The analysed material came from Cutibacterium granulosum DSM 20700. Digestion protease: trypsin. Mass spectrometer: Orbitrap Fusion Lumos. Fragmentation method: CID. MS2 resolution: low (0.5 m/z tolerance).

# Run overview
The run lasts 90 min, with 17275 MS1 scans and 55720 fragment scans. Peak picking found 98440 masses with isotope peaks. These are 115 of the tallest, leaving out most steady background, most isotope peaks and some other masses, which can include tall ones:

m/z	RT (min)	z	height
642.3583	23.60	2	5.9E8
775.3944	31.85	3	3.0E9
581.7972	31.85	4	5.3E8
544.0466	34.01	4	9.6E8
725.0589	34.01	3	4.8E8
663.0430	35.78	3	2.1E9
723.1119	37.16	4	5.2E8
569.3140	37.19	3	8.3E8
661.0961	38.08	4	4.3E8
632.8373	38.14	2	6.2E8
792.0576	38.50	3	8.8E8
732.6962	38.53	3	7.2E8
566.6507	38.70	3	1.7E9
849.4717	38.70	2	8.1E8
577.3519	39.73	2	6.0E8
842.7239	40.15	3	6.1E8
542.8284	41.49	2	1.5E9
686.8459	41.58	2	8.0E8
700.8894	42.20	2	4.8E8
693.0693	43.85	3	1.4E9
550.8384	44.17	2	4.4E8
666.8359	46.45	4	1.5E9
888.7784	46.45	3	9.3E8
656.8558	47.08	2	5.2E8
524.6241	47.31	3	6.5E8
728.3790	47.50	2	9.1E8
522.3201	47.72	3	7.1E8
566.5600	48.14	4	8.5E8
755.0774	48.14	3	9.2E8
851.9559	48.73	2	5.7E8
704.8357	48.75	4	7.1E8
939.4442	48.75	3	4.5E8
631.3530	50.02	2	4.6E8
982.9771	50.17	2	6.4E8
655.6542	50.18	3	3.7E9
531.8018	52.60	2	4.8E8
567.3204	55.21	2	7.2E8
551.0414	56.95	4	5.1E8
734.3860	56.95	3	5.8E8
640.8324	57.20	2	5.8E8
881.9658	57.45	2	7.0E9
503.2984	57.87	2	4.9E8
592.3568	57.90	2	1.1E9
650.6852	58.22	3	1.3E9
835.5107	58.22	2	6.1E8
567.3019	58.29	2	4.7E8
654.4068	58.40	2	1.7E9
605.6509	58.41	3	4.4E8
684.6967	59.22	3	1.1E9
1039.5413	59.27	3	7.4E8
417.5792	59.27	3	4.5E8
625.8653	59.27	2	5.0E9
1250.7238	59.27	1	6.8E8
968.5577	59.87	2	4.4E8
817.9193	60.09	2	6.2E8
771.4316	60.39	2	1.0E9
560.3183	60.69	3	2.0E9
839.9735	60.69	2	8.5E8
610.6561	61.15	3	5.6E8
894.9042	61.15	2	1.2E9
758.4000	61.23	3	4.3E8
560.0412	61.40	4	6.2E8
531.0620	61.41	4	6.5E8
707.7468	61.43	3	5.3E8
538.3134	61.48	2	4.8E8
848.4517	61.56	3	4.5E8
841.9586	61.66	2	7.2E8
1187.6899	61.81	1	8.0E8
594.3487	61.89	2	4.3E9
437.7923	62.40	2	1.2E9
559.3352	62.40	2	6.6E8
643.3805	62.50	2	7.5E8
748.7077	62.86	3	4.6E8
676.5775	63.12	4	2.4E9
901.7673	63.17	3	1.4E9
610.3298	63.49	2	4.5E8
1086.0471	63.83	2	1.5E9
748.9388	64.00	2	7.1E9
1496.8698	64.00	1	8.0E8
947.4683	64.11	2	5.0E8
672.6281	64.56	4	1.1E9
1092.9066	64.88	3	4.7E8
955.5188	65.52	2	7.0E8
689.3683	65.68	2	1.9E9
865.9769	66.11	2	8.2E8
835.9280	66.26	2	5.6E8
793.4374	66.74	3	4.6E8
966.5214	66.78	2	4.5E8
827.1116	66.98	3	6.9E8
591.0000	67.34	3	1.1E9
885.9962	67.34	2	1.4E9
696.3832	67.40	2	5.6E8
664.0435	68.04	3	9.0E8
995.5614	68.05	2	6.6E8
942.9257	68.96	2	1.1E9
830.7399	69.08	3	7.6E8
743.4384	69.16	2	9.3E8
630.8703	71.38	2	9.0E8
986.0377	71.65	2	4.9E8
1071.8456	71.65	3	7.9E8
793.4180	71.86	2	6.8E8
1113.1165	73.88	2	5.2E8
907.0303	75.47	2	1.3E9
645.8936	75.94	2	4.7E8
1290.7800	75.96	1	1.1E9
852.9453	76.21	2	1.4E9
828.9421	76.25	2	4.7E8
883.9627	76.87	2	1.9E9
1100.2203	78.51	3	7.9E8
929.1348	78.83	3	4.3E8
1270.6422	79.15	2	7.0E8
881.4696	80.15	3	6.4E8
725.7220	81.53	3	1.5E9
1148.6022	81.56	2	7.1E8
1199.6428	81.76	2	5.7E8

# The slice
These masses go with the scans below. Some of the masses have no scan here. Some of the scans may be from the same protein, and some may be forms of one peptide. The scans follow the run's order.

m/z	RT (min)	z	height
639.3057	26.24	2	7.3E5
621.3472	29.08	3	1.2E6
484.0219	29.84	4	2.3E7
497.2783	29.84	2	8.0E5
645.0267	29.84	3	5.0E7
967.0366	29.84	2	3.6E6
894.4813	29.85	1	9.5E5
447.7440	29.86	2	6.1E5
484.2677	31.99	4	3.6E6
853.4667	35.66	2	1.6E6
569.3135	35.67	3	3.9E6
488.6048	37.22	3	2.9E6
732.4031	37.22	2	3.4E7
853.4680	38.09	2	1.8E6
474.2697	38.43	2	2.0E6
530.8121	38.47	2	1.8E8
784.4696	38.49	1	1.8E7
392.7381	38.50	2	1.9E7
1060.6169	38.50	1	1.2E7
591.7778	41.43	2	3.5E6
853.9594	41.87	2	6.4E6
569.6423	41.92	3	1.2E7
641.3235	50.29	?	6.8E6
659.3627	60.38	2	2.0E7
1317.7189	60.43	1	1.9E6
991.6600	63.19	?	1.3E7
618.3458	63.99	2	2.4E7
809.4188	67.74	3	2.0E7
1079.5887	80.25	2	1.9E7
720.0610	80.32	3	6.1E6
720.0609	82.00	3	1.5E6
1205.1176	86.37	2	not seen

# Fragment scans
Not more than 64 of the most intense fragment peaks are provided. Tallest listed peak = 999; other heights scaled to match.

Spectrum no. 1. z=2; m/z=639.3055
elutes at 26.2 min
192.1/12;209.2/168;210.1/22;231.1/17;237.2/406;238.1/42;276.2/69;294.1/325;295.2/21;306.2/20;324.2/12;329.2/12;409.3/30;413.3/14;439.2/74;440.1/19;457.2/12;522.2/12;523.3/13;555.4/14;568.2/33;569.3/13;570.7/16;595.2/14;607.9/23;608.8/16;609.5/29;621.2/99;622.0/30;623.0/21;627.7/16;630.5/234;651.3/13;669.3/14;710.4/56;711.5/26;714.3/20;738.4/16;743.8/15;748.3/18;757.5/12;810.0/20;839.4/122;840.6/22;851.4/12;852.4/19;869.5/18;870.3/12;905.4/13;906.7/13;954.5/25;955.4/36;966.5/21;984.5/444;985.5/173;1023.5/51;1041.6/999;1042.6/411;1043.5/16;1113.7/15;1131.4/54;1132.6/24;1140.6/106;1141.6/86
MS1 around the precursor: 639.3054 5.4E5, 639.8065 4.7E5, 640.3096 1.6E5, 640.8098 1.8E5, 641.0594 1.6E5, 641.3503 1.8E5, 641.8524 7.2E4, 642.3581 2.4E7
Peak identities: a2 = 209.2; b2 = 237.2; y2-H2O = 276.2; y2 = 294.1; y3 = 409.3; b4 = 439.2; b4 M+1 = 440.1; b5 = 568.2; b5 M+1 = 569.3; prec-H2O++ = 630.5; y6 = 710.4; y6 M+1 = 711.5; y7 = 839.4; y7 M+1 = 840.6; y8 = 954.5; b9-H2O = 966.5; b9 = 984.5; b9 M+1 = 985.5; y9-H2O = 1023.5; y9 = 1041.6; y9 M+1 = 1042.6; b10 = 1131.4; b10 M+1 = 1132.6; y10 = 1140.6; y10 M+1 = 1141.6
Rank 1: HVSDETSLDFK - 0.99
From: Fumarate hydratase class II (fumC, A0A9X5LTD8)

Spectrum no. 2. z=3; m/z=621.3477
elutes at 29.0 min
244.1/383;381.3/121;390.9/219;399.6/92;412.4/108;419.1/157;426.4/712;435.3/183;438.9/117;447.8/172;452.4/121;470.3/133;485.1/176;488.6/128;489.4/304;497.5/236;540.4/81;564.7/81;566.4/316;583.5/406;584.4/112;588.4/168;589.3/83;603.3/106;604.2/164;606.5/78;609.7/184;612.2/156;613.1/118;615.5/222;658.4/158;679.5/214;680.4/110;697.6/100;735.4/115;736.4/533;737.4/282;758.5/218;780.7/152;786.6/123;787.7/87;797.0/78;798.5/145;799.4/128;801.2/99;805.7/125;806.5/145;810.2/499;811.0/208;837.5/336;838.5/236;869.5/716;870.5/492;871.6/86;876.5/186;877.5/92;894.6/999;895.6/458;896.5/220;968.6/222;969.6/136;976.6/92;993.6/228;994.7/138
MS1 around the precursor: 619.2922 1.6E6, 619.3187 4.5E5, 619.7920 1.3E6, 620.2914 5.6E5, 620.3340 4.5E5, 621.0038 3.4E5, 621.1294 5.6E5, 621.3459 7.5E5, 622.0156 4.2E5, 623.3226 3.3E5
Peak identities: y2 = 244.1; y3 = 381.3; b9-H2O++ = 426.4; b9++ or y4-NH3 = 435.3; y9++ = 447.8; y4 = 452.4; b4 = 470.3; b10++ = 485.1; y10++ = 497.5; y5 = 566.4; y12++ or b5 = 583.5; y13++ = 612.2; prec-H2O+++ = 615.5; y6 = 679.5; y7 = 736.4; y7 M+1 = 737.4; b8 = 798.5; b17++ = 810.2; y8 = 837.5; b9 = 869.5; b9 M+1 = 870.5; y9 = 894.6; y9 M+1 = 895.6; b10 = 968.6; b10 M+1 = 969.6; y10-NH3 = 976.6; y10 = 993.6; y10 M+1 = 994.7
Rank 1: RELAIGGTAVGTGLNAHPK - 0.99
From: Fumarate hydratase class II (fumC, A0A9X5LTD8)

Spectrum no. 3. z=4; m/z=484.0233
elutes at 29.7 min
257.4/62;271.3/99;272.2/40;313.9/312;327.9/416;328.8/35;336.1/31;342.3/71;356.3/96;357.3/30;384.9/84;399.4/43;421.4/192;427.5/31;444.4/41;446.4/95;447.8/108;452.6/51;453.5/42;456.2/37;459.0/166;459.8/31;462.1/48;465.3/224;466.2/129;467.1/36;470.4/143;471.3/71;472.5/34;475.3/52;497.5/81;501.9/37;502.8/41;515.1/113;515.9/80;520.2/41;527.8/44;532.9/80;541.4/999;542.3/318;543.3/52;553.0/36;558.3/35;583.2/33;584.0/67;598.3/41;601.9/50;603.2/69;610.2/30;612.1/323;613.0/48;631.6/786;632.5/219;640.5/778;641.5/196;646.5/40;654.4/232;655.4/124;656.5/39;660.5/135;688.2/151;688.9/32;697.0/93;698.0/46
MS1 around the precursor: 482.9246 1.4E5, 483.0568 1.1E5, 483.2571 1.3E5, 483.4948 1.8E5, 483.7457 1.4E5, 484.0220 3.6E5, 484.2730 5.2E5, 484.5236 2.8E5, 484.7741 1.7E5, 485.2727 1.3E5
Relative to scan 2, the neutral mass is about 71.04 Da heavier. Recurring here: scan 2's y9++, y10++ and y13++. Shifted by that mass: that scan's b4 to 541.4 (b5 here).
Peak identities: b5++ = 271.3; b6++ = 327.9; b7++ = 356.3; b8++ = 384.9; y9++ = 447.8; y15+++ = 465.3; b4 = 470.4; y10++ = 497.5; y11++ = 532.9; b5 = 541.4; b5 M+1 = 542.3; y13++ = 612.1; y14++ = 640.5; b6 = 654.4; b6 M+1 = 655.4; y15++ = 697.0
Rank 1: ARELAIGGTAVGTGLNAHPK - 0.99
From: Fumarate hydratase class II (fumC, A0A9X5LTD8)

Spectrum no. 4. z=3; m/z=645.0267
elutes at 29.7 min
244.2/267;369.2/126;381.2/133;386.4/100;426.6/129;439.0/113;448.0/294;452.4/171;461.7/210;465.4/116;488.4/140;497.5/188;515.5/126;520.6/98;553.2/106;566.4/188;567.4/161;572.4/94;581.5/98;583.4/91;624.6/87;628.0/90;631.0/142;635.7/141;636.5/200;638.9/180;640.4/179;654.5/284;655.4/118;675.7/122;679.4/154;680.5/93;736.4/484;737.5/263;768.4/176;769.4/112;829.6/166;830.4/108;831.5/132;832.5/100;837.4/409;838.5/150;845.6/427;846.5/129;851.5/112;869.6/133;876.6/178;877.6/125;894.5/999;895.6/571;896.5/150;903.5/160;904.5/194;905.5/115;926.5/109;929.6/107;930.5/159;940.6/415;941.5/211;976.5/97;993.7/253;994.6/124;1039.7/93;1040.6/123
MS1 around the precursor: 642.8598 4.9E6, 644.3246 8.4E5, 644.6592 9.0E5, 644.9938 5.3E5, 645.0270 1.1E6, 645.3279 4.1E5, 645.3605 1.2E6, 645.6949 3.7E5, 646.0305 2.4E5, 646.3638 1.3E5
Same neutral mass as scan 3, in a different charge state and at about the same time. Recurring here: that scan's b6, y9++, y10++ and y14++.
Peak identities: y2 = 244.2; y3 = 381.2; y9++ = 448.0; y4 = 452.4; y10++ = 497.5; b11++ = 520.6; y5 = 566.4; y12++ = 583.4; b14++ = 628.0; y14++ = 640.4; b6 = 654.5; b6 M+1 = 655.4; y6 = 679.4; y7 = 736.4; y7 M+1 = 737.5; y8 = 837.4; y8 M+1 = 838.5; b18++ = 845.6; b9 = 869.6; y9 = 894.5; y9 M+1 = 895.6; b10 = 940.6; b10 M+1 = 941.5; y10 = 993.7; y10 M+1 = 994.6; b11 = 1039.7
Rank 1: ARELAIGGTAVGTGLNAHPK - 0.99
From: Fumarate hydratase class II (fumC, A0A9X5LTD8)

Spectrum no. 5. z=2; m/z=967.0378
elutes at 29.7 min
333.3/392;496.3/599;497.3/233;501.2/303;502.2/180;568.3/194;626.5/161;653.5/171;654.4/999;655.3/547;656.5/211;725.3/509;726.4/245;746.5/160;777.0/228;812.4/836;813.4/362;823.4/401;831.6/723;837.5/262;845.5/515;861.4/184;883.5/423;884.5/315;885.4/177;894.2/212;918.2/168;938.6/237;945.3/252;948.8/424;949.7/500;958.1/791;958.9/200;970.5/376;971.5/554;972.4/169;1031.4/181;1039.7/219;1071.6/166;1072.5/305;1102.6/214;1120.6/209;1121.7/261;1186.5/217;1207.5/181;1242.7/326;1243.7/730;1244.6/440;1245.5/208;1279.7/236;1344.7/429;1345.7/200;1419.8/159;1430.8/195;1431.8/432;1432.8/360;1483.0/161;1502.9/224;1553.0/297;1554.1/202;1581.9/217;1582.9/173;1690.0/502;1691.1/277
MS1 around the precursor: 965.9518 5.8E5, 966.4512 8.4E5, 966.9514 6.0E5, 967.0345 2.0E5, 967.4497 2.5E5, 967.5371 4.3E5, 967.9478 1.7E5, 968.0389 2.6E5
The same neutral mass as scan 4, in a different charge state and at about the same time. The peaks in common include scan 4's b6, b11, b18++ and y8.
Peak identities: a6 = 626.5; b6 = 654.4; b6 M+1 = 655.3; b17++ = 777.0; y8 = 837.5; b18++ = 845.5; b19++ or y9 = 894.2; prec-H2O++ = 958.1; b11 = 1039.7; y14 = 1279.7; b17 = 1553.0; b17 M+1 = 1554.1; b18 = 1690.0; b18 M+1 = 1691.1
Rank 1: ARELAIGGTAVGTGLNAHPK - 0.90
From: Fumarate hydratase class II (fumC, A0A9X5LTD8)

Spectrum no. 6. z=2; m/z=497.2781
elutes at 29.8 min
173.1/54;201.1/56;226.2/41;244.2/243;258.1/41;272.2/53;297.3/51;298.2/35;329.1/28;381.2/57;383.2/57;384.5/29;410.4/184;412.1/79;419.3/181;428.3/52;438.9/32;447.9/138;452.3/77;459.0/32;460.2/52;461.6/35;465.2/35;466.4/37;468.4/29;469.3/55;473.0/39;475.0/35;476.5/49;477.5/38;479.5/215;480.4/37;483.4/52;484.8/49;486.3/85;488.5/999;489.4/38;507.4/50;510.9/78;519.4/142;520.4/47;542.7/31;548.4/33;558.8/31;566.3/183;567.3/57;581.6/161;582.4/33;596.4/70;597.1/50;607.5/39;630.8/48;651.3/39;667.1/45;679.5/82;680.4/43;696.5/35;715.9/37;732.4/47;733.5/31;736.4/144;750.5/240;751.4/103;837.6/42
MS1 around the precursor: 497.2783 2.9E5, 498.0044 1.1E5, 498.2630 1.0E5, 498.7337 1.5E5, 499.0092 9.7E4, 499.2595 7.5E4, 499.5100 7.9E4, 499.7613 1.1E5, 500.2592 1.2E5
Against scan 2, the neutral mass is about 868.48 Da lighter. The peaks in common include that scan's y2, y3, y4, y5, y6, y7, y8 and y9++.
Peak identities: y2-H2O = 226.2; y2 = 244.2; b3 = 258.1; b4-H2O = 297.3; y3 = 381.2; y8-H2O++ or b5-H2O = 410.4; y8++ = 419.3; b5 = 428.3; y9++ = 447.9; y4 = 452.3; prec-H2O++ = 488.5; y5 = 566.3; y5 M+1 = 567.3; y6 = 679.5; y6 M+1 = 680.4; b8-H2O = 732.4; y7 = 736.4; b8 = 750.5; b8 M+1 = 751.4; y8 = 837.6
Rank 1: VGTGLNAHPK - 0.99
From: Fumarate hydratase class II (fumC, A0A9X5LTD8)

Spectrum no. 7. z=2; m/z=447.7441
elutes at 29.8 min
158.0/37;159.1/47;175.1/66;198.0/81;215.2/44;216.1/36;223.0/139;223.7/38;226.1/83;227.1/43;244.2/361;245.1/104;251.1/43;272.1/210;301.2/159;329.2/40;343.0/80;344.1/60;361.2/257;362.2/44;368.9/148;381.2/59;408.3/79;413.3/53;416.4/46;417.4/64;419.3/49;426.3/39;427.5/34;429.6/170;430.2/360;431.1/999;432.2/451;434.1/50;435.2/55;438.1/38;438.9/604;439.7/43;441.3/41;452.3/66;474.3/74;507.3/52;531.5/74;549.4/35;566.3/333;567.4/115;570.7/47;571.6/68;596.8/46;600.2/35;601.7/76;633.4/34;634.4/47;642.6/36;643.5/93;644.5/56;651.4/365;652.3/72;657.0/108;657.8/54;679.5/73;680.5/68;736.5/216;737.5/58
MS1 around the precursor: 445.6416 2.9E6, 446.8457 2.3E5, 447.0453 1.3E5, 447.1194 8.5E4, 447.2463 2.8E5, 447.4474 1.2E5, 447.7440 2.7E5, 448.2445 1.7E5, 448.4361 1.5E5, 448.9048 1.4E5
Compared with scan 6, the neutral mass is about 99.07 Da lighter. The two peak together, so the shorter may have broken off the longer in the ion source. Recurring here: scan 6's y2, y3, y4, y5, y6 and y7. Shifted by that mass: that scan's b3 to 159.1 (b2 here), b5 to 329.2 (b4 here), b8 to 651.4 (b7 here).
Peak identities: b2 = 159.1; b3-H2O = 198.0; y2-H2O = 226.1; y2 = 244.2; a4 = 301.2; b4 = 329.2; y7++ = 368.9; y3 = 381.2; b5-NH3 = 426.3; prec-H2O++ = 438.9; y4 = 452.3; y5 = 566.3; y5 M+1 = 567.4; b7-H2O = 633.4; b7 = 651.4; b7 M+1 = 652.3; y6 = 679.5; y7 = 736.5; y7 M+1 = 737.5
Rank 1: GTGLNAHPK - 0.99
From: Fumarate hydratase class II (fumC, A0A9X5LTD8)

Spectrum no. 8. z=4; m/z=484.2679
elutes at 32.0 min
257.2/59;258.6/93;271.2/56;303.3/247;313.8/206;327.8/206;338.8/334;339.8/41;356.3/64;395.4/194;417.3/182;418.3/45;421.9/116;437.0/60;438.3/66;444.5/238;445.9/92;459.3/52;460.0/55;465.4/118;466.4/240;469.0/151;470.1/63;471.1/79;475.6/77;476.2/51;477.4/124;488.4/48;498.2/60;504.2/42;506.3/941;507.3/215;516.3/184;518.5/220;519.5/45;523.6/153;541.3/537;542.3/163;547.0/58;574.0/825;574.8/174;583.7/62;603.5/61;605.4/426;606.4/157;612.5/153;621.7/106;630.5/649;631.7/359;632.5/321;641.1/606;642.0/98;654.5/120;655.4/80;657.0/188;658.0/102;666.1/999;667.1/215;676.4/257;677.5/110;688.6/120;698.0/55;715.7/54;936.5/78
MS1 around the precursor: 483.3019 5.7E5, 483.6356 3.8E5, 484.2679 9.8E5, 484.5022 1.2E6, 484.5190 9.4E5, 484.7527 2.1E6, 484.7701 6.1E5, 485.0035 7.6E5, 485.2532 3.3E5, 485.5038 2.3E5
Peak identities: b5++ = 271.2; b6++ = 327.8; y15+++ = 465.4; b5 = 541.3; b5 M+1 = 542.3; y12++ = 583.7; y13++ = 612.5; y14++ = 641.1; b6 = 654.5
Rank 1: ARELAIGGTAVGTGLN[+0.9840]AHPK - 0.25
From: Fumarate hydratase class II (fumC, A0A9X5LTD8), if the peptide is right

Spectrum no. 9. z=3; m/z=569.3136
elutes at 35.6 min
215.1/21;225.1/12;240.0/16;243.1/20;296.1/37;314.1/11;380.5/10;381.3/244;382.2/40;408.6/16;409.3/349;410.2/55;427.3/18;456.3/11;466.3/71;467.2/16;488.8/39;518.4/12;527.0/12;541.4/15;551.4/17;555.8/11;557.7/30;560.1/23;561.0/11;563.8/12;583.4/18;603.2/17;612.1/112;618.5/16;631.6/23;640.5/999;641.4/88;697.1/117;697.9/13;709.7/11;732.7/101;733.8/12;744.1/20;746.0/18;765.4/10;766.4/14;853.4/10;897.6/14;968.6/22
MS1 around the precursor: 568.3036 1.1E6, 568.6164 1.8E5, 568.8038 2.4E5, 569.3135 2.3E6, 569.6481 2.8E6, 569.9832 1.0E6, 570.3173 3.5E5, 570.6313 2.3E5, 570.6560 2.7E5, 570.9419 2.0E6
Compared with scan 3, this peptide measures about 227.15 Da lighter. Recurring here: that scan's y13++, y14++ and y15++.
Peak identities: a2 = 215.1; b3-H2O = 296.1; y3 = 381.3; y3 M+1 = 382.2; b4-H2O = 409.3; b4-H2O M+1 = 410.2; b5-H2O = 466.3; b5-H2O M+1 = 467.2; y13++ = 612.1; y14++ = 640.5; y15++ = 697.1; y16++ = 732.7
Rank 1: ELAIGGTAVGTGLNAHPK - 0.90
From: Fumarate hydratase class II (fumC, A0A9X5LTD8)

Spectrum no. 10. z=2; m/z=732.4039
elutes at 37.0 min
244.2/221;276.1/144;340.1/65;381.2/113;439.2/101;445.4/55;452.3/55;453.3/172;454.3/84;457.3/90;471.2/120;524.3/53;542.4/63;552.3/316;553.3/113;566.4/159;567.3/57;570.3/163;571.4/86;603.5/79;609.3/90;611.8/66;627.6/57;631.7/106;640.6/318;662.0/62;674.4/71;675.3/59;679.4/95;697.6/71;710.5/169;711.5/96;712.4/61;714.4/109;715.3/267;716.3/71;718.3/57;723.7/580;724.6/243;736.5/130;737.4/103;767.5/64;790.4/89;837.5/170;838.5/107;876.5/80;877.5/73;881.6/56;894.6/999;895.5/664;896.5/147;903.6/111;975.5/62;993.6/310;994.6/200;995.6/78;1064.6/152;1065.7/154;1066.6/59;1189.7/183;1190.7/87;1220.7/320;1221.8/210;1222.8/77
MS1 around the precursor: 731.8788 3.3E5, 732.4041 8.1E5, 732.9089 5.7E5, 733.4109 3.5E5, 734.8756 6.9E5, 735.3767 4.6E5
Against scan 2, the neutral mass is about 398.23 Da lighter. Recurring here: scan 2's y3, y4, y5, y6, y7, y8, y9 and y10. Shifted by that mass: scan 2's b9 to 471.2 (b6 here), b10 to 570.3 (b7 here).
Peak identities: y2 = 244.2; y3 = 381.2; y4 = 452.3; b6-H2O = 453.3; b6 = 471.2; a7 = 542.4; b7-H2O = 552.3; b7-H2O M+1 = 553.3; y5 = 566.4; y5 M+1 = 567.3; b7 = 570.3; b8-H2O = 609.3; b8 = 627.6; y14++ = 640.6; y6 = 679.4; b9-H2O = 710.5; b9-H2O M+1 = 711.5; prec-H2O++ = 723.7; y7 = 736.5; b10-H2O = 767.5; y8 = 837.5; y8 M+1 = 838.5; y9-H2O = 876.5; y9 = 894.6; y9 M+1 = 895.5; y10-H2O = 975.5; y10 = 993.6; y11 = 1064.6; b13-H2O = 1065.7; b14 = 1220.7; b14 M+1 = 1221.8
Rank 1: AIGGTAVGTGLNAHPK - 0.99
From: Fumarate hydratase class II (fumC, A0A9X5LTD8)

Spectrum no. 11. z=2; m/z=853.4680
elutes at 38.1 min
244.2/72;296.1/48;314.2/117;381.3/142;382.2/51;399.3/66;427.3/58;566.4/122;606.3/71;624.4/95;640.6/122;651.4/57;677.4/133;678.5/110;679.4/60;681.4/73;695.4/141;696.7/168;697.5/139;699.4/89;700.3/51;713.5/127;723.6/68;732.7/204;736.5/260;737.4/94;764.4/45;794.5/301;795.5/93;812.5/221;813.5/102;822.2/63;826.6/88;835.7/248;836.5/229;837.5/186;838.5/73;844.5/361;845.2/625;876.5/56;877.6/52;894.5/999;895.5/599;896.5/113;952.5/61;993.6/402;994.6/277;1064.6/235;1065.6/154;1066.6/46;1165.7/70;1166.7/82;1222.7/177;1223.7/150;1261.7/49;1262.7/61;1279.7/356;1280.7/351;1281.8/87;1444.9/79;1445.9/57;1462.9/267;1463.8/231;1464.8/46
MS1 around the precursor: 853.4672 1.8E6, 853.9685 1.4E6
Same neutral mass as scan 9, in a different charge state, but 3 min later. Shared peaks include that scan's y3, y14++ and y16++.
Peak identities: y2 = 244.2; b3-H2O = 296.1; b3 = 314.2; y3 = 381.3; y3 M+1 = 382.2; a4 = 399.3; b4 = 427.3; y5 = 566.4; b7-H2O = 624.4; y14++ = 640.6; y6 = 679.4; b8-H2O = 695.4; b8 = 713.5; y16++ = 732.7; y7 = 736.5; y7 M+1 = 737.4; b9-H2O = 794.5; b9-H2O M+1 = 795.5; b9 = 812.5; b9 M+1 = 813.5; y8 = 837.5; y8 M+1 = 838.5; prec-H2O++ = 844.5; y9-H2O = 876.5; y9 = 894.5; y9 M+1 = 895.5; b11-H2O = 952.5; y10 = 993.6; y10 M+1 = 994.6; y11 = 1064.6; y11 M+1 = 1065.6; y12 = 1165.7; y13 = 1222.7; y13 M+1 = 1223.7; y14-H2O = 1261.7; y14-NH3 = 1262.7; y14 = 1279.7; y14 M+1 = 1280.7; b16-H2O = 1444.9; b16 = 1462.9; y16 = 1463.8; y16 M+1 = 1464.8
Rank 1: ELAIGGTAVGTGLNAHPK - 0.99
From: Fumarate hydratase class II (fumC, A0A9X5LTD8)

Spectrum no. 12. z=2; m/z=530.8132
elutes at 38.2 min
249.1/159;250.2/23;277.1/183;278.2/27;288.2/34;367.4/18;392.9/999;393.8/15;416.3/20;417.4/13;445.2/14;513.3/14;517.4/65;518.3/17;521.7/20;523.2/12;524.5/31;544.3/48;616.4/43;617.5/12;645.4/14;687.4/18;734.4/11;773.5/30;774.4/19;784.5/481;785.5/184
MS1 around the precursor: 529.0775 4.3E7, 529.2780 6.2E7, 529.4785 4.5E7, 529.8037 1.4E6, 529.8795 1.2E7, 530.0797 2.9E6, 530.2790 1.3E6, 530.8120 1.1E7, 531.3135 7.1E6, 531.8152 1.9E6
Peak identities: a2 = 249.1; b2 = 277.1; y2 = 288.2; y7++ = 392.9; y3 = 416.3; b4 = 445.2; y4 = 517.4; y4 M+1 = 518.3; b5 = 544.3; y5 = 616.4; y5 M+1 = 617.5; b6 = 645.4; b7 = 773.5; b7 M+1 = 774.4; y7 = 784.5; y7 M+1 = 785.5
Rank 1: LYPAVTQLR - 0.99
From: Fumarate hydratase class II (fumC, A0A9X5LTD8)

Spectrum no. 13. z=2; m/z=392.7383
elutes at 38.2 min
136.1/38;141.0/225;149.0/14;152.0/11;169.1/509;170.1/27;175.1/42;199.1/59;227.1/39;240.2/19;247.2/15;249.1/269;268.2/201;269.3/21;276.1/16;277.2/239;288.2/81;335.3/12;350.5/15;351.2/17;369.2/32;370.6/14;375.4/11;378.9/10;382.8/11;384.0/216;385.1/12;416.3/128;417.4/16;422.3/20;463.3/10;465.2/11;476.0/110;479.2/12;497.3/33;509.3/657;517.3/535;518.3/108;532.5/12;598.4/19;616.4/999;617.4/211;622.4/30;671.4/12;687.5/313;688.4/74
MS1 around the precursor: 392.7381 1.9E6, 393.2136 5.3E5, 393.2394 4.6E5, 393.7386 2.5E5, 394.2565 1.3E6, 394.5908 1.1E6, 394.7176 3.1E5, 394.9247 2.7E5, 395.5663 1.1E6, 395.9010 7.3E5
Against scan 12, the neutral mass is about 276.15 Da lighter. The two peak together, so the shorter may have broken off the longer in the ion source. Recurring here: scan 12's y2, y3, y4 and y5. Shifted by that mass: scan 12's b4 to 169.1 (b2 here), b5 to 268.2 (b3 here), b6 to 369.2 (b4 here), b7 to 497.3 (b5 here).
Peak identities: a2 = 141.0; b2 = 169.1; y1 = 175.1; b3 = 268.2; y2 = 288.2; b4 = 369.2; prec-H2O++ = 384.0; y3 = 416.3; y3 M+1 = 417.4; b5 = 497.3; y4 = 517.3; y4 M+1 = 518.3; y5 = 616.4; y5 M+1 = 617.4; y6 = 687.5; y6 M+1 = 688.4
Rank 1: PAVTQLR - 0.99
From: Fumarate hydratase class II (fumC, A0A9X5LTD8)

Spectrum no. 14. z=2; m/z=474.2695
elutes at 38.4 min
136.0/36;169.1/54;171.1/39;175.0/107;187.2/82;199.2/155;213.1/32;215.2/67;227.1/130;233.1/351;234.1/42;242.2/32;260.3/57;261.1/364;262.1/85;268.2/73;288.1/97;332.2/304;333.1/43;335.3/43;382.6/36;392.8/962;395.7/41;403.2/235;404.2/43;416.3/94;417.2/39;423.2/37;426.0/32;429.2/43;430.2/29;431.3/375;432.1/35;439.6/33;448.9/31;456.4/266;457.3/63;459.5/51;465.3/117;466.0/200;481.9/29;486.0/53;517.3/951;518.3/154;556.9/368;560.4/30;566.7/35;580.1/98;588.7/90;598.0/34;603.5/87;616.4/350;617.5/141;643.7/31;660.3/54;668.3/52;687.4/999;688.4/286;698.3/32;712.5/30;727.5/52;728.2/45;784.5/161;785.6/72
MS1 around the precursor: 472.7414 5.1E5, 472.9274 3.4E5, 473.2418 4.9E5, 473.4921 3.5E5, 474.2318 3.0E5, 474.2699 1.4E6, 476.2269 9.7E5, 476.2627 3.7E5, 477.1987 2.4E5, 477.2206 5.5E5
Relative to scan 12, the neutral mass is about 113.09 Da lighter. Recurring here: scan 12's y2, y3, y4, y5, y7 and y7++. Shifted by that mass: scan 12's b4 to 332.2 (b3 here), b5 to 431.3 (b4 here), b7 to 660.3 (b6 here).
Peak identities: y1 = 175.0; a2 = 233.1; b2 = 261.1; y2 = 288.1; b3 = 332.2; y7++ = 392.8; y3 = 416.3; b4 = 431.3; b4 M+1 = 432.1; prec-H2O++ = 465.3; y4 = 517.3; y4 M+1 = 518.3; y5 = 616.4; y5 M+1 = 617.5; b6 = 660.3; y6 = 687.4; y6 M+1 = 688.4; y7 = 784.5; y7 M+1 = 785.6
Rank 1: YPAVTQLR - 0.99
From: Fumarate hydratase class II (fumC, A0A9X5LTD8)

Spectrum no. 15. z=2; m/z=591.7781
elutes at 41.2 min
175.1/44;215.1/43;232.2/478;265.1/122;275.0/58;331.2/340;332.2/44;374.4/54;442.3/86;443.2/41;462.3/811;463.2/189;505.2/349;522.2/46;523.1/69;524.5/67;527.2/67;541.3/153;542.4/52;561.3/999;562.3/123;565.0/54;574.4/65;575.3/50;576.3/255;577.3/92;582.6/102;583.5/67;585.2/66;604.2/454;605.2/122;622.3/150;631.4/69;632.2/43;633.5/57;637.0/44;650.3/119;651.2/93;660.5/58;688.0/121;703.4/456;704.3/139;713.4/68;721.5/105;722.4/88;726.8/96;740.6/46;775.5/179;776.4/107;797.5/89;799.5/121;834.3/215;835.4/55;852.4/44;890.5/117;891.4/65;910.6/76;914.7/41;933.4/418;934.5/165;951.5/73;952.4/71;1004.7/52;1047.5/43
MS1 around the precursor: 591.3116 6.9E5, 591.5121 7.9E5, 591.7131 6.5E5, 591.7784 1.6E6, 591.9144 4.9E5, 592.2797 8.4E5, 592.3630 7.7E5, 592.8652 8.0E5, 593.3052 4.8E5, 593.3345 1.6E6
Peak identities: y1 = 175.1; y2-NH3 = 215.1; y2 = 232.2; a2 = 265.1; y3 = 331.2; y4 = 462.3; y4 M+1 = 463.2; b4-H2O = 505.2; b4 = 523.1; y5 = 561.3; y5 M+1 = 562.3; prec-H2O++ = 582.6; b5-H2O = 604.2; b5-H2O M+1 = 605.2; b5 = 622.3; y6 = 660.5; b6-H2O = 703.4; b6-H2O M+1 = 704.3; b6 = 721.5; y7 = 775.5; y7 M+1 = 776.4; b7-H2O = 834.3; b7 = 852.4; y8 = 890.5; y8 M+1 = 891.4; b8-H2O = 933.4; b8-H2O M+1 = 934.5; b8 = 951.5
Rank 1: EYDDVVMVGR - 0.99
From: Fumarate hydratase class II (fumC, A0A9X5LTD8)

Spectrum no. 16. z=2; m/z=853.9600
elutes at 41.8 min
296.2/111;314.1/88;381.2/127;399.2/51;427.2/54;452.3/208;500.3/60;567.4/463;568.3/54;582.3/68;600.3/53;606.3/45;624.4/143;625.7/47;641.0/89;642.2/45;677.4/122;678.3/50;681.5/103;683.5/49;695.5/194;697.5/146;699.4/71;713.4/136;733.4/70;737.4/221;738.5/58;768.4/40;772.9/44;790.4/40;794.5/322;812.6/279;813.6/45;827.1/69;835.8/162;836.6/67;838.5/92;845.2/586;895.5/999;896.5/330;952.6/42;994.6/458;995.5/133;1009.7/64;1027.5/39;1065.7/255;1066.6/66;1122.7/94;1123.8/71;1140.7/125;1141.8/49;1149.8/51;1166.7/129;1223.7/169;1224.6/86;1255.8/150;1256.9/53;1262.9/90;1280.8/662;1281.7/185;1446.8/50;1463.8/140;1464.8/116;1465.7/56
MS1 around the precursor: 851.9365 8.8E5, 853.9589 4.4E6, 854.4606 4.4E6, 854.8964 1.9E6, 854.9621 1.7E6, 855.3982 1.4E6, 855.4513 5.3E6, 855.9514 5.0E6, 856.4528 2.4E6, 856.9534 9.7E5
Relative to scan 11, this peptide measures about 0.98 Da heavier. The peaks in common include scan 11's b3, b4, b8, b9, y3 and y14++.
Peak identities: b3-H2O = 296.2; b3 = 314.1; y3 = 381.2; b4 = 427.2; y4 = 452.3; y5 = 567.4; y5 M+1 = 568.3; b7-H2O = 624.4; y14++ = 641.0; b8-H2O = 695.5; y15++ = 697.5; b8 = 713.4; y7 = 737.4; y7 M+1 = 738.5; b9-H2O = 794.5; b9 = 812.6; b9 M+1 = 813.6; y8 = 838.5; prec-H2O++ = 845.2; y9 = 895.5; y9 M+1 = 896.5; b11-H2O = 952.6; y10 = 994.6; y10 M+1 = 995.5; b12-H2O = 1009.7; b12 = 1027.5; y11 = 1065.7; y11 M+1 = 1066.6; b13-H2O = 1122.7; b13-H2O M+1 = 1123.8; b13 = 1140.7; b13 M+1 = 1141.8; y12-NH3 = 1149.8; y12 = 1166.7; y13 = 1223.7; y13 M+1 = 1224.6; b14 = 1255.8; b14 M+1 = 1256.9; y14 = 1280.8; y14 M+1 = 1281.7; b16 = 1463.8
Rank 1: ELAIGGTAVGTGLN[+0.9840]AHPK - 0.99
From: Fumarate hydratase class II (fumC, A0A9X5LTD8)

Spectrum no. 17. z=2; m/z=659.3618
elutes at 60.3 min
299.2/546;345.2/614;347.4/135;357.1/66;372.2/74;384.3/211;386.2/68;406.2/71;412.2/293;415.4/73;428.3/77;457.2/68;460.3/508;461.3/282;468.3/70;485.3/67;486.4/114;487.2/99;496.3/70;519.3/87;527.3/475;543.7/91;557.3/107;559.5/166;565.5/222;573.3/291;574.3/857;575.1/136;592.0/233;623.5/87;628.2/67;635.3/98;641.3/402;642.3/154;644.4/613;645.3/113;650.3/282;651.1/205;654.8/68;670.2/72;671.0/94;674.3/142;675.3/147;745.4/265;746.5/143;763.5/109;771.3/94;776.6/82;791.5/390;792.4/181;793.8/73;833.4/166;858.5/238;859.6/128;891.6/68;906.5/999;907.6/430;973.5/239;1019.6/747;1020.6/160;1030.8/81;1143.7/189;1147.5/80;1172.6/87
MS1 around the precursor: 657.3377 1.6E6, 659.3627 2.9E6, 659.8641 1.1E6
Peak identities: b3 = 299.2; y3 = 345.2; a4 = 384.3; b4 = 412.2; y4 = 460.3; b5 = 527.3; y5 = 573.3; y10++ = 574.3; y6 = 644.4; y6 M+1 = 645.3; prec-H2O++ = 650.3; b6 = 674.3; b7 = 745.4; b7 M+1 = 746.5; y7 = 791.5; y7 M+1 = 792.4; b8 = 858.5; b8 M+1 = 859.6; y8 = 906.5; y8 M+1 = 907.6; b9 = 973.5; y9 = 1019.6; y9 M+1 = 1020.6; b11 = 1143.7; y10 = 1147.5
Rank 1: VAQIDFALDGIR - 0.99
From: Fumarate hydratase class II (fumC, A0A9X5LTD8)

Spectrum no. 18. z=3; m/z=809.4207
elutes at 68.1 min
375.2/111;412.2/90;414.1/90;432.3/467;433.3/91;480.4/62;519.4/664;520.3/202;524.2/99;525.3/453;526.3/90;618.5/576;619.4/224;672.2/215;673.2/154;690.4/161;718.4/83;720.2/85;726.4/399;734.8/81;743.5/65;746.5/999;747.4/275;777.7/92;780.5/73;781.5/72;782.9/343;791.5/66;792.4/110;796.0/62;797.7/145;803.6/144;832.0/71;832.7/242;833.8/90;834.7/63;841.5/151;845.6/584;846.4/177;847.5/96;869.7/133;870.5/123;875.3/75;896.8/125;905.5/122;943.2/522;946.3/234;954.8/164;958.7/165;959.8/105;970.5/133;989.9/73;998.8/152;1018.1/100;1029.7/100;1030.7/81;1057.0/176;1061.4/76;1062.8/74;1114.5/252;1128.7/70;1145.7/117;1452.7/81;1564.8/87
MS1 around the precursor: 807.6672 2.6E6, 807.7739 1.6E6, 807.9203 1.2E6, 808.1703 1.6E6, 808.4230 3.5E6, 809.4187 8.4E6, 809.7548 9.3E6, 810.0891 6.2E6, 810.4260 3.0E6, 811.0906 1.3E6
Peak identities: y3 = 375.2; b4-NH3 = 412.2; y4 = 432.3; y4 M+1 = 433.3; y5 = 519.4; y5 M+1 = 520.3; b5-H2O = 524.2; b5-NH3 = 525.3; b5-NH3 M+1 = 526.3; y6 = 618.5; y6 M+1 = 619.4; b13-H2O++ = 690.4; b14++ = 734.8; y7 = 746.5; y7 M+1 = 747.4; b15++ = 791.5; prec-H2O+++ = 803.6; b16-H2O++ = 832.0; y8 = 845.6; y8 M+1 = 846.4; y17++ = 869.7; y18++ = 943.2; b18++ = 954.8; y9 = 958.7; y9 M+1 = 959.8; b9-NH3 = 970.5; y10 = 1029.7; y10 M+1 = 1030.7; y20++ = 1057.0; y21++ = 1114.5; b11-NH3 = 1128.7; b11 = 1145.7; b15-NH3 = 1564.8
Rank 1: QADNLFANLSAHDALVQVSGSLR - 0.99
From: Fumarate hydratase class II (fumC, A0A9X5LTD8)

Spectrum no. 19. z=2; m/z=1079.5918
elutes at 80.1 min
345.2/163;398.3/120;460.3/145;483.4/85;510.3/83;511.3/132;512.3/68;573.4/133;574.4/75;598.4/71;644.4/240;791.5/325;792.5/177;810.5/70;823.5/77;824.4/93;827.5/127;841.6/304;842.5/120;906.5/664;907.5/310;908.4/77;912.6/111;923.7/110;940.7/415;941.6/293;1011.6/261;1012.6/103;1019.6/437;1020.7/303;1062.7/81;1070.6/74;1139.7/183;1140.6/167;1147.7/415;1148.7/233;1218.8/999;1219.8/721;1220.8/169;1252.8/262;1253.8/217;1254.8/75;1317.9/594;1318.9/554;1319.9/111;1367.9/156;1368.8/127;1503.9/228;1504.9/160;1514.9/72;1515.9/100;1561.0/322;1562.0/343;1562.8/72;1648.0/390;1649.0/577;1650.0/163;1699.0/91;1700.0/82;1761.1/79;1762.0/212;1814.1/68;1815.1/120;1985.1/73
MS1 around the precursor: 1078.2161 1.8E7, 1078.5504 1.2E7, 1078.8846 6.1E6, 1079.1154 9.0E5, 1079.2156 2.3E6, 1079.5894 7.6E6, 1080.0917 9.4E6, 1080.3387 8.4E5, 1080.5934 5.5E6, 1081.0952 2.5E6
Relative to scan 17, the neutral mass is about 840.46 Da heavier. The peaks in common include that scan's y3, y4, y5, y6, y7, y8, y9 and y10. Moved by the same mass: that scan's b3 to 1139.7 (b11 here), b4 to 1252.8 (b12 here), b5 to 1367.9 (b13 here), b6 to 1514.9 (b14 here), b8 to 1699.0 (b16 here).
Peak identities: y3 = 345.2; b4 = 398.3; y4 = 460.3; a5 = 483.4; b5 = 511.3; y5 = 573.4; b6 = 598.4; y6 = 644.4; y7 = 791.5; y7 M+1 = 792.5; b8-H2O = 823.5; b8-NH3 or y15++ = 824.4; b8 = 841.6; b8 M+1 = 842.5; y8 = 906.5; y8 M+1 = 907.5; a9 = 912.6; b9-NH3 = 923.7; b9 = 940.7; b9 M+1 = 941.6; b10 = 1011.6; b10 M+1 = 1012.6; y9 = 1019.6; y9 M+1 = 1020.7; prec-H2O++ = 1070.6; b11 = 1139.7; y10 = 1147.7; y10 M+1 = 1148.7; y11 = 1218.8; y11 M+1 = 1219.8; b12 = 1252.8; b12 M+1 = 1253.8; y12 = 1317.9; y12 M+1 = 1318.9; b13 = 1367.9; b13 M+1 = 1368.8; y13 = 1503.9; y13 M+1 = 1504.9; b14 = 1514.9; y14 = 1561.0; y14 M+1 = 1562.0; y15 = 1648.0; b16 = 1699.0; b16 M+1 = 1700.0; y16 = 1761.1; b17 = 1814.1
Rank 1: LGQVISGWVAQIDFALDGIR - 0.99
From: Fumarate hydratase class II (fumC, A0A9X5LTD8)

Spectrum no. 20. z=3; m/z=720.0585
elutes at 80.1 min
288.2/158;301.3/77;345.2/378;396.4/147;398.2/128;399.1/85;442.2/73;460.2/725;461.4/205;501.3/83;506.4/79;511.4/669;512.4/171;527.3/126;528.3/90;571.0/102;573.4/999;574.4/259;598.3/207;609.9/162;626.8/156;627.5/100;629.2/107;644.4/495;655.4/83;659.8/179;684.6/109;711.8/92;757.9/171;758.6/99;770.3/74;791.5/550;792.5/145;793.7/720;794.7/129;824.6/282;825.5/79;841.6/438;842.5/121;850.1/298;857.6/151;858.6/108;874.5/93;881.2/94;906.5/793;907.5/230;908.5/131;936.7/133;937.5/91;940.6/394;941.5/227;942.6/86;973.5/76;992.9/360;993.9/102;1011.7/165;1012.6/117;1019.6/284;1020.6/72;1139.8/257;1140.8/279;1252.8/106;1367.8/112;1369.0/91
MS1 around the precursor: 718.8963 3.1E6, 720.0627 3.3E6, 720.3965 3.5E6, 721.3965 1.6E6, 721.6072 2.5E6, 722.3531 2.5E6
The same neutral mass as scan 19, at another charge and at about the same time. Shared peaks include that scan's b13, y3, y4, y5, y6, y7, y8 and y9.
Peak identities: y2 = 288.2; y3 = 345.2; y7++ = 396.4; b4 = 398.2; y4-H2O = 442.2; y4 = 460.2; y4 M+1 = 461.4; b10++ = 506.4; b5 = 511.4; b5 M+1 = 512.4; y5 = 573.4; b6 = 598.3; y11++ = 609.9; b12++ = 626.8; y6 = 644.4; b7 = 655.4; y12++ = 659.8; b13++ = 684.6; b14++ = 757.9; y7 = 791.5; y7 M+1 = 792.5; b15++ = 793.7; y15++ or b8-NH3 = 824.6; b8 = 841.6; b8 M+1 = 842.5; b16++ = 850.1; y16++ = 881.2; y8 = 906.5; b9 = 940.6; b9 M+1 = 941.5; b19++ = 992.9; b10 = 1011.7; b10 M+1 = 1012.6; y9 = 1019.6; y9 M+1 = 1020.6; b11 = 1139.8; b12 = 1252.8; b13 = 1367.8; b13 M+1 = 1369.0
Rank 1: LGQVISGWVAQIDFALDGIR - 0.99
From: Fumarate hydratase class II (fumC, A0A9X5LTD8)

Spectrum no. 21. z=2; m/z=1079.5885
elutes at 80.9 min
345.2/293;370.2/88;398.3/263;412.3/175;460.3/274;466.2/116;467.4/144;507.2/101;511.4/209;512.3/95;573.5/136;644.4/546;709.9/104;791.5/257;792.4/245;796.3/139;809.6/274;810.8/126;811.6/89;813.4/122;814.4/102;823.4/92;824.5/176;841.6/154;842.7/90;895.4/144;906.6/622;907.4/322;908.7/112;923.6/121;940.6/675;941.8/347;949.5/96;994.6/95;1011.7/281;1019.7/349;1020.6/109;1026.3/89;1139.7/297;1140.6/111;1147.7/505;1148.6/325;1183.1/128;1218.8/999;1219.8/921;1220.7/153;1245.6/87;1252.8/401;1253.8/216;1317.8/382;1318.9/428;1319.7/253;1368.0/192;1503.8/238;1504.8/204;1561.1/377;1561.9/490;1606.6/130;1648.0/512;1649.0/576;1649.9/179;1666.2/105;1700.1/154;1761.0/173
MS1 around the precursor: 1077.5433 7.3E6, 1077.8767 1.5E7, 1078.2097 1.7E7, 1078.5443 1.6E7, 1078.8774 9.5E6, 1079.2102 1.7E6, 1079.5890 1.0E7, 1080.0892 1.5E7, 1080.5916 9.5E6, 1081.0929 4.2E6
Same precursor as scan 19. Recurring here: that scan's y9, y10, y11, y12, y13, y14, y15 and y16.
Peak identities: y3 = 345.2; a4 = 370.2; b4 = 398.3; y4 = 460.3; b5 = 511.4; b5 M+1 = 512.3; y5 = 573.5; y6 = 644.4; y7 = 791.5; a8 = 813.4; b8-NH3 = 824.5; b8 = 841.6; b8 M+1 = 842.7; y8 = 906.6; y8 M+1 = 907.4; b9-NH3 = 923.6; b9 = 940.6; b9 M+1 = 941.8; b10-NH3 or y18++ = 994.6; b10 = 1011.7; y9 = 1019.7; y9 M+1 = 1020.6; b11 = 1139.7; b11 M+1 = 1140.6; y10 = 1147.7; y10 M+1 = 1148.6; y11 = 1218.8; y11 M+1 = 1219.8; b12 = 1252.8; b12 M+1 = 1253.8; y12 = 1317.8; y13 = 1503.8; y13 M+1 = 1504.8; y14 = 1561.1; y15 = 1648.0; y15 M+1 = 1649.0; y16 = 1761.0
Rank 1: LGQVISGWVAQIDFALDGIR - 0.99
From: Fumarate hydratase class II (fumC, A0A9X5LTD8)

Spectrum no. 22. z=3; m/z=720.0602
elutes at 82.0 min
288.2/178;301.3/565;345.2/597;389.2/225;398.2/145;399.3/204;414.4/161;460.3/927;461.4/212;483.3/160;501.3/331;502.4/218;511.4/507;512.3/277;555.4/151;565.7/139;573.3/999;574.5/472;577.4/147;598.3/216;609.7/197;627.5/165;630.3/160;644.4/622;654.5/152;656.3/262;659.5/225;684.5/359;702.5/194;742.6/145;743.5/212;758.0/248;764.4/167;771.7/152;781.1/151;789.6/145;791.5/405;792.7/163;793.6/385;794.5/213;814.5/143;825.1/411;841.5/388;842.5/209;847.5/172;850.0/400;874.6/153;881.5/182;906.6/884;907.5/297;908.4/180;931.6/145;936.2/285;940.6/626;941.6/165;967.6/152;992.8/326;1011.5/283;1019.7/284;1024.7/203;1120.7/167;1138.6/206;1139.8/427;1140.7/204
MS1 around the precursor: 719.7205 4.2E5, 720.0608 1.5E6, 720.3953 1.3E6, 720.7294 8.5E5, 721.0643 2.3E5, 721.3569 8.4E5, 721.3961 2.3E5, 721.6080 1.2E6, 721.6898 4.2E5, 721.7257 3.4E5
Same neutral mass as scan 21, at another charge. The peaks in common include that scan's b11, y3, y4, y5, y6, y7, y8 and y9.
Peak identities: y2 = 288.2; y3 = 345.2; b4 = 398.2; y4 = 460.3; y4 M+1 = 461.4; b5 = 511.4; y5-H2O = 555.4; y5 = 573.3; b6 = 598.3; y11++ = 609.7; y6 = 644.4; y12++ = 659.5; b13++ = 684.5; b14++ = 758.0; y14++ = 781.1; y7 = 791.5; y7 M+1 = 792.7; b15++ = 793.6; b8 = 841.5; b8 M+1 = 842.5; b16++ = 850.0; y8 = 906.6; b18++ = 936.2; b9 = 940.6; b9 M+1 = 941.6; b19++ = 992.8; y9 = 1019.7; b11 = 1139.8; b11 M+1 = 1140.7
Rank 1: LGQVISGWVAQIDFALDGIR - 0.99
From: Fumarate hydratase class II (fumC, A0A9X5LTD8)

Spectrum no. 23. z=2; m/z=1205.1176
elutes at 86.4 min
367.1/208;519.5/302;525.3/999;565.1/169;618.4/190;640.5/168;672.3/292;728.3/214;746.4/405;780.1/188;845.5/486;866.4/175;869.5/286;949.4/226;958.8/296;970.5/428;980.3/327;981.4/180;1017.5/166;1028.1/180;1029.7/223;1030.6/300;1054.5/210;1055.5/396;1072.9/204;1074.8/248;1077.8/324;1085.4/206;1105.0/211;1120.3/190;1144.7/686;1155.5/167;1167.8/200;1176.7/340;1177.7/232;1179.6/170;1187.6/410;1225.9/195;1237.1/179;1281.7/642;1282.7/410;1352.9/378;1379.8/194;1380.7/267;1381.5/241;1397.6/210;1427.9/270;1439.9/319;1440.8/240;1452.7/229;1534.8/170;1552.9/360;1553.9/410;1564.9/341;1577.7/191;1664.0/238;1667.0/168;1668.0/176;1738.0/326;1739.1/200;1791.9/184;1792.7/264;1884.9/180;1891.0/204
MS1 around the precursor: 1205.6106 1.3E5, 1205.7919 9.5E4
Against scan 18, the neutral mass is about 17.02 Da lighter. Recurring here: scan 18's y5, y6, y7, y8, y10 and y17++.
Peak identities: y5 = 519.5; b5 = 525.3; y6 = 618.4; b6 = 672.3; y7 = 746.4; y8 = 845.5; y17++ = 869.5; b9 = 970.5; y10 = 1029.7; y11 = 1144.7; y12 = 1281.7; y12 M+1 = 1282.7; y13 = 1352.9; b13 = 1380.7; y14 = 1439.9; y14 M+1 = 1440.8; y15-H2O = 1534.8; y15 = 1552.9; y15 M+1 = 1553.9; b15 = 1564.9; b16 = 1664.0; y16 = 1667.0; y16 M+1 = 1668.0; y17 = 1738.0; y17 M+1 = 1739.1; b17 = 1791.9; y18 = 1884.9; b18 = 1891.0
Rank 1: [-17.0265]-QADNLFANLSAHDALVQVSGSLR - 0.99
From: Fumarate hydratase class II (fumC, A0A9X5LTD8)

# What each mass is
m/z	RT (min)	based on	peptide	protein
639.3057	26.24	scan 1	HVSDETSLDFK	fumC
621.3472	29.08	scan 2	RELAIGGTAVGTGLNAHPK	fumC
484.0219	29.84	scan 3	ARELAIGGTAVGTGLNAHPK	fumC
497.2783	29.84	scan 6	VGTGLNAHPK	fumC
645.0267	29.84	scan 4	ARELAIGGTAVGTGLNAHPK	fumC
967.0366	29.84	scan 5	ARELAIGGTAVGTGLNAHPK	fumC
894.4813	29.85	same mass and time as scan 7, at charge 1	GTGLNAHPK	fumC
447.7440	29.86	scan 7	GTGLNAHPK	fumC
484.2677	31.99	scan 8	ARELAIGGTAVGTGLN[+0.9840]AHPK (only a guess)	fumC, if the peptide is right
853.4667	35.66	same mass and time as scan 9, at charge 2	ELAIGGTAVGTGLNAHPK	fumC
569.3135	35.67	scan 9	ELAIGGTAVGTGLNAHPK	fumC
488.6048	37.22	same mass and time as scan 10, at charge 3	AIGGTAVGTGLNAHPK	fumC
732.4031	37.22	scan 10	AIGGTAVGTGLNAHPK	fumC
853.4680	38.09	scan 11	ELAIGGTAVGTGLNAHPK	fumC
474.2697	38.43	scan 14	YPAVTQLR	fumC
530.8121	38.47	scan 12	LYPAVTQLR	fumC
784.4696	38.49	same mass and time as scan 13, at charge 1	PAVTQLR	fumC
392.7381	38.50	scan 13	PAVTQLR	fumC
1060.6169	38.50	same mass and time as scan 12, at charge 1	LYPAVTQLR	fumC
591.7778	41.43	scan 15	EYDDVVMVGR	fumC
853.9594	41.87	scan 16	ELAIGGTAVGTGLN[+0.9840]AHPK	fumC
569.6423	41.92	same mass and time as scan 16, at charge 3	ELAIGGTAVGTGLN[+0.9840]AHPK	fumC
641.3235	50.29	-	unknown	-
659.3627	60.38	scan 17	VAQIDFALDGIR	fumC
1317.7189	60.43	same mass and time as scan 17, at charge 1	VAQIDFALDGIR	fumC
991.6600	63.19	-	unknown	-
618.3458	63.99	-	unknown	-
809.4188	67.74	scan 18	QADNLFANLSAHDALVQVSGSLR	fumC
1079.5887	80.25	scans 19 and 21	LGQVISGWVAQIDFALDGIR	fumC
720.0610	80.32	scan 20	LGQVISGWVAQIDFALDGIR	fumC
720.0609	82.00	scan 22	LGQVISGWVAQIDFALDGIR	fumC
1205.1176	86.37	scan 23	[-17.0265]-QADNLFANLSAHDALVQVSGSLR	fumC

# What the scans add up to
- Scans 1, 2, 3, 4, 5, 6, 7, 9, 10, 11, 12, 13, 14, 15, 16, 17, 18, 19, 20, 21, 22 and 23: 14 peptides of Fumarate hydratase class II (fumC, A0A9X5LTD8). These scans cover residues 162-170, 179-188, 199-218, 224-243 and 251-284 of its 469 residues. Scan 8 may belong here too.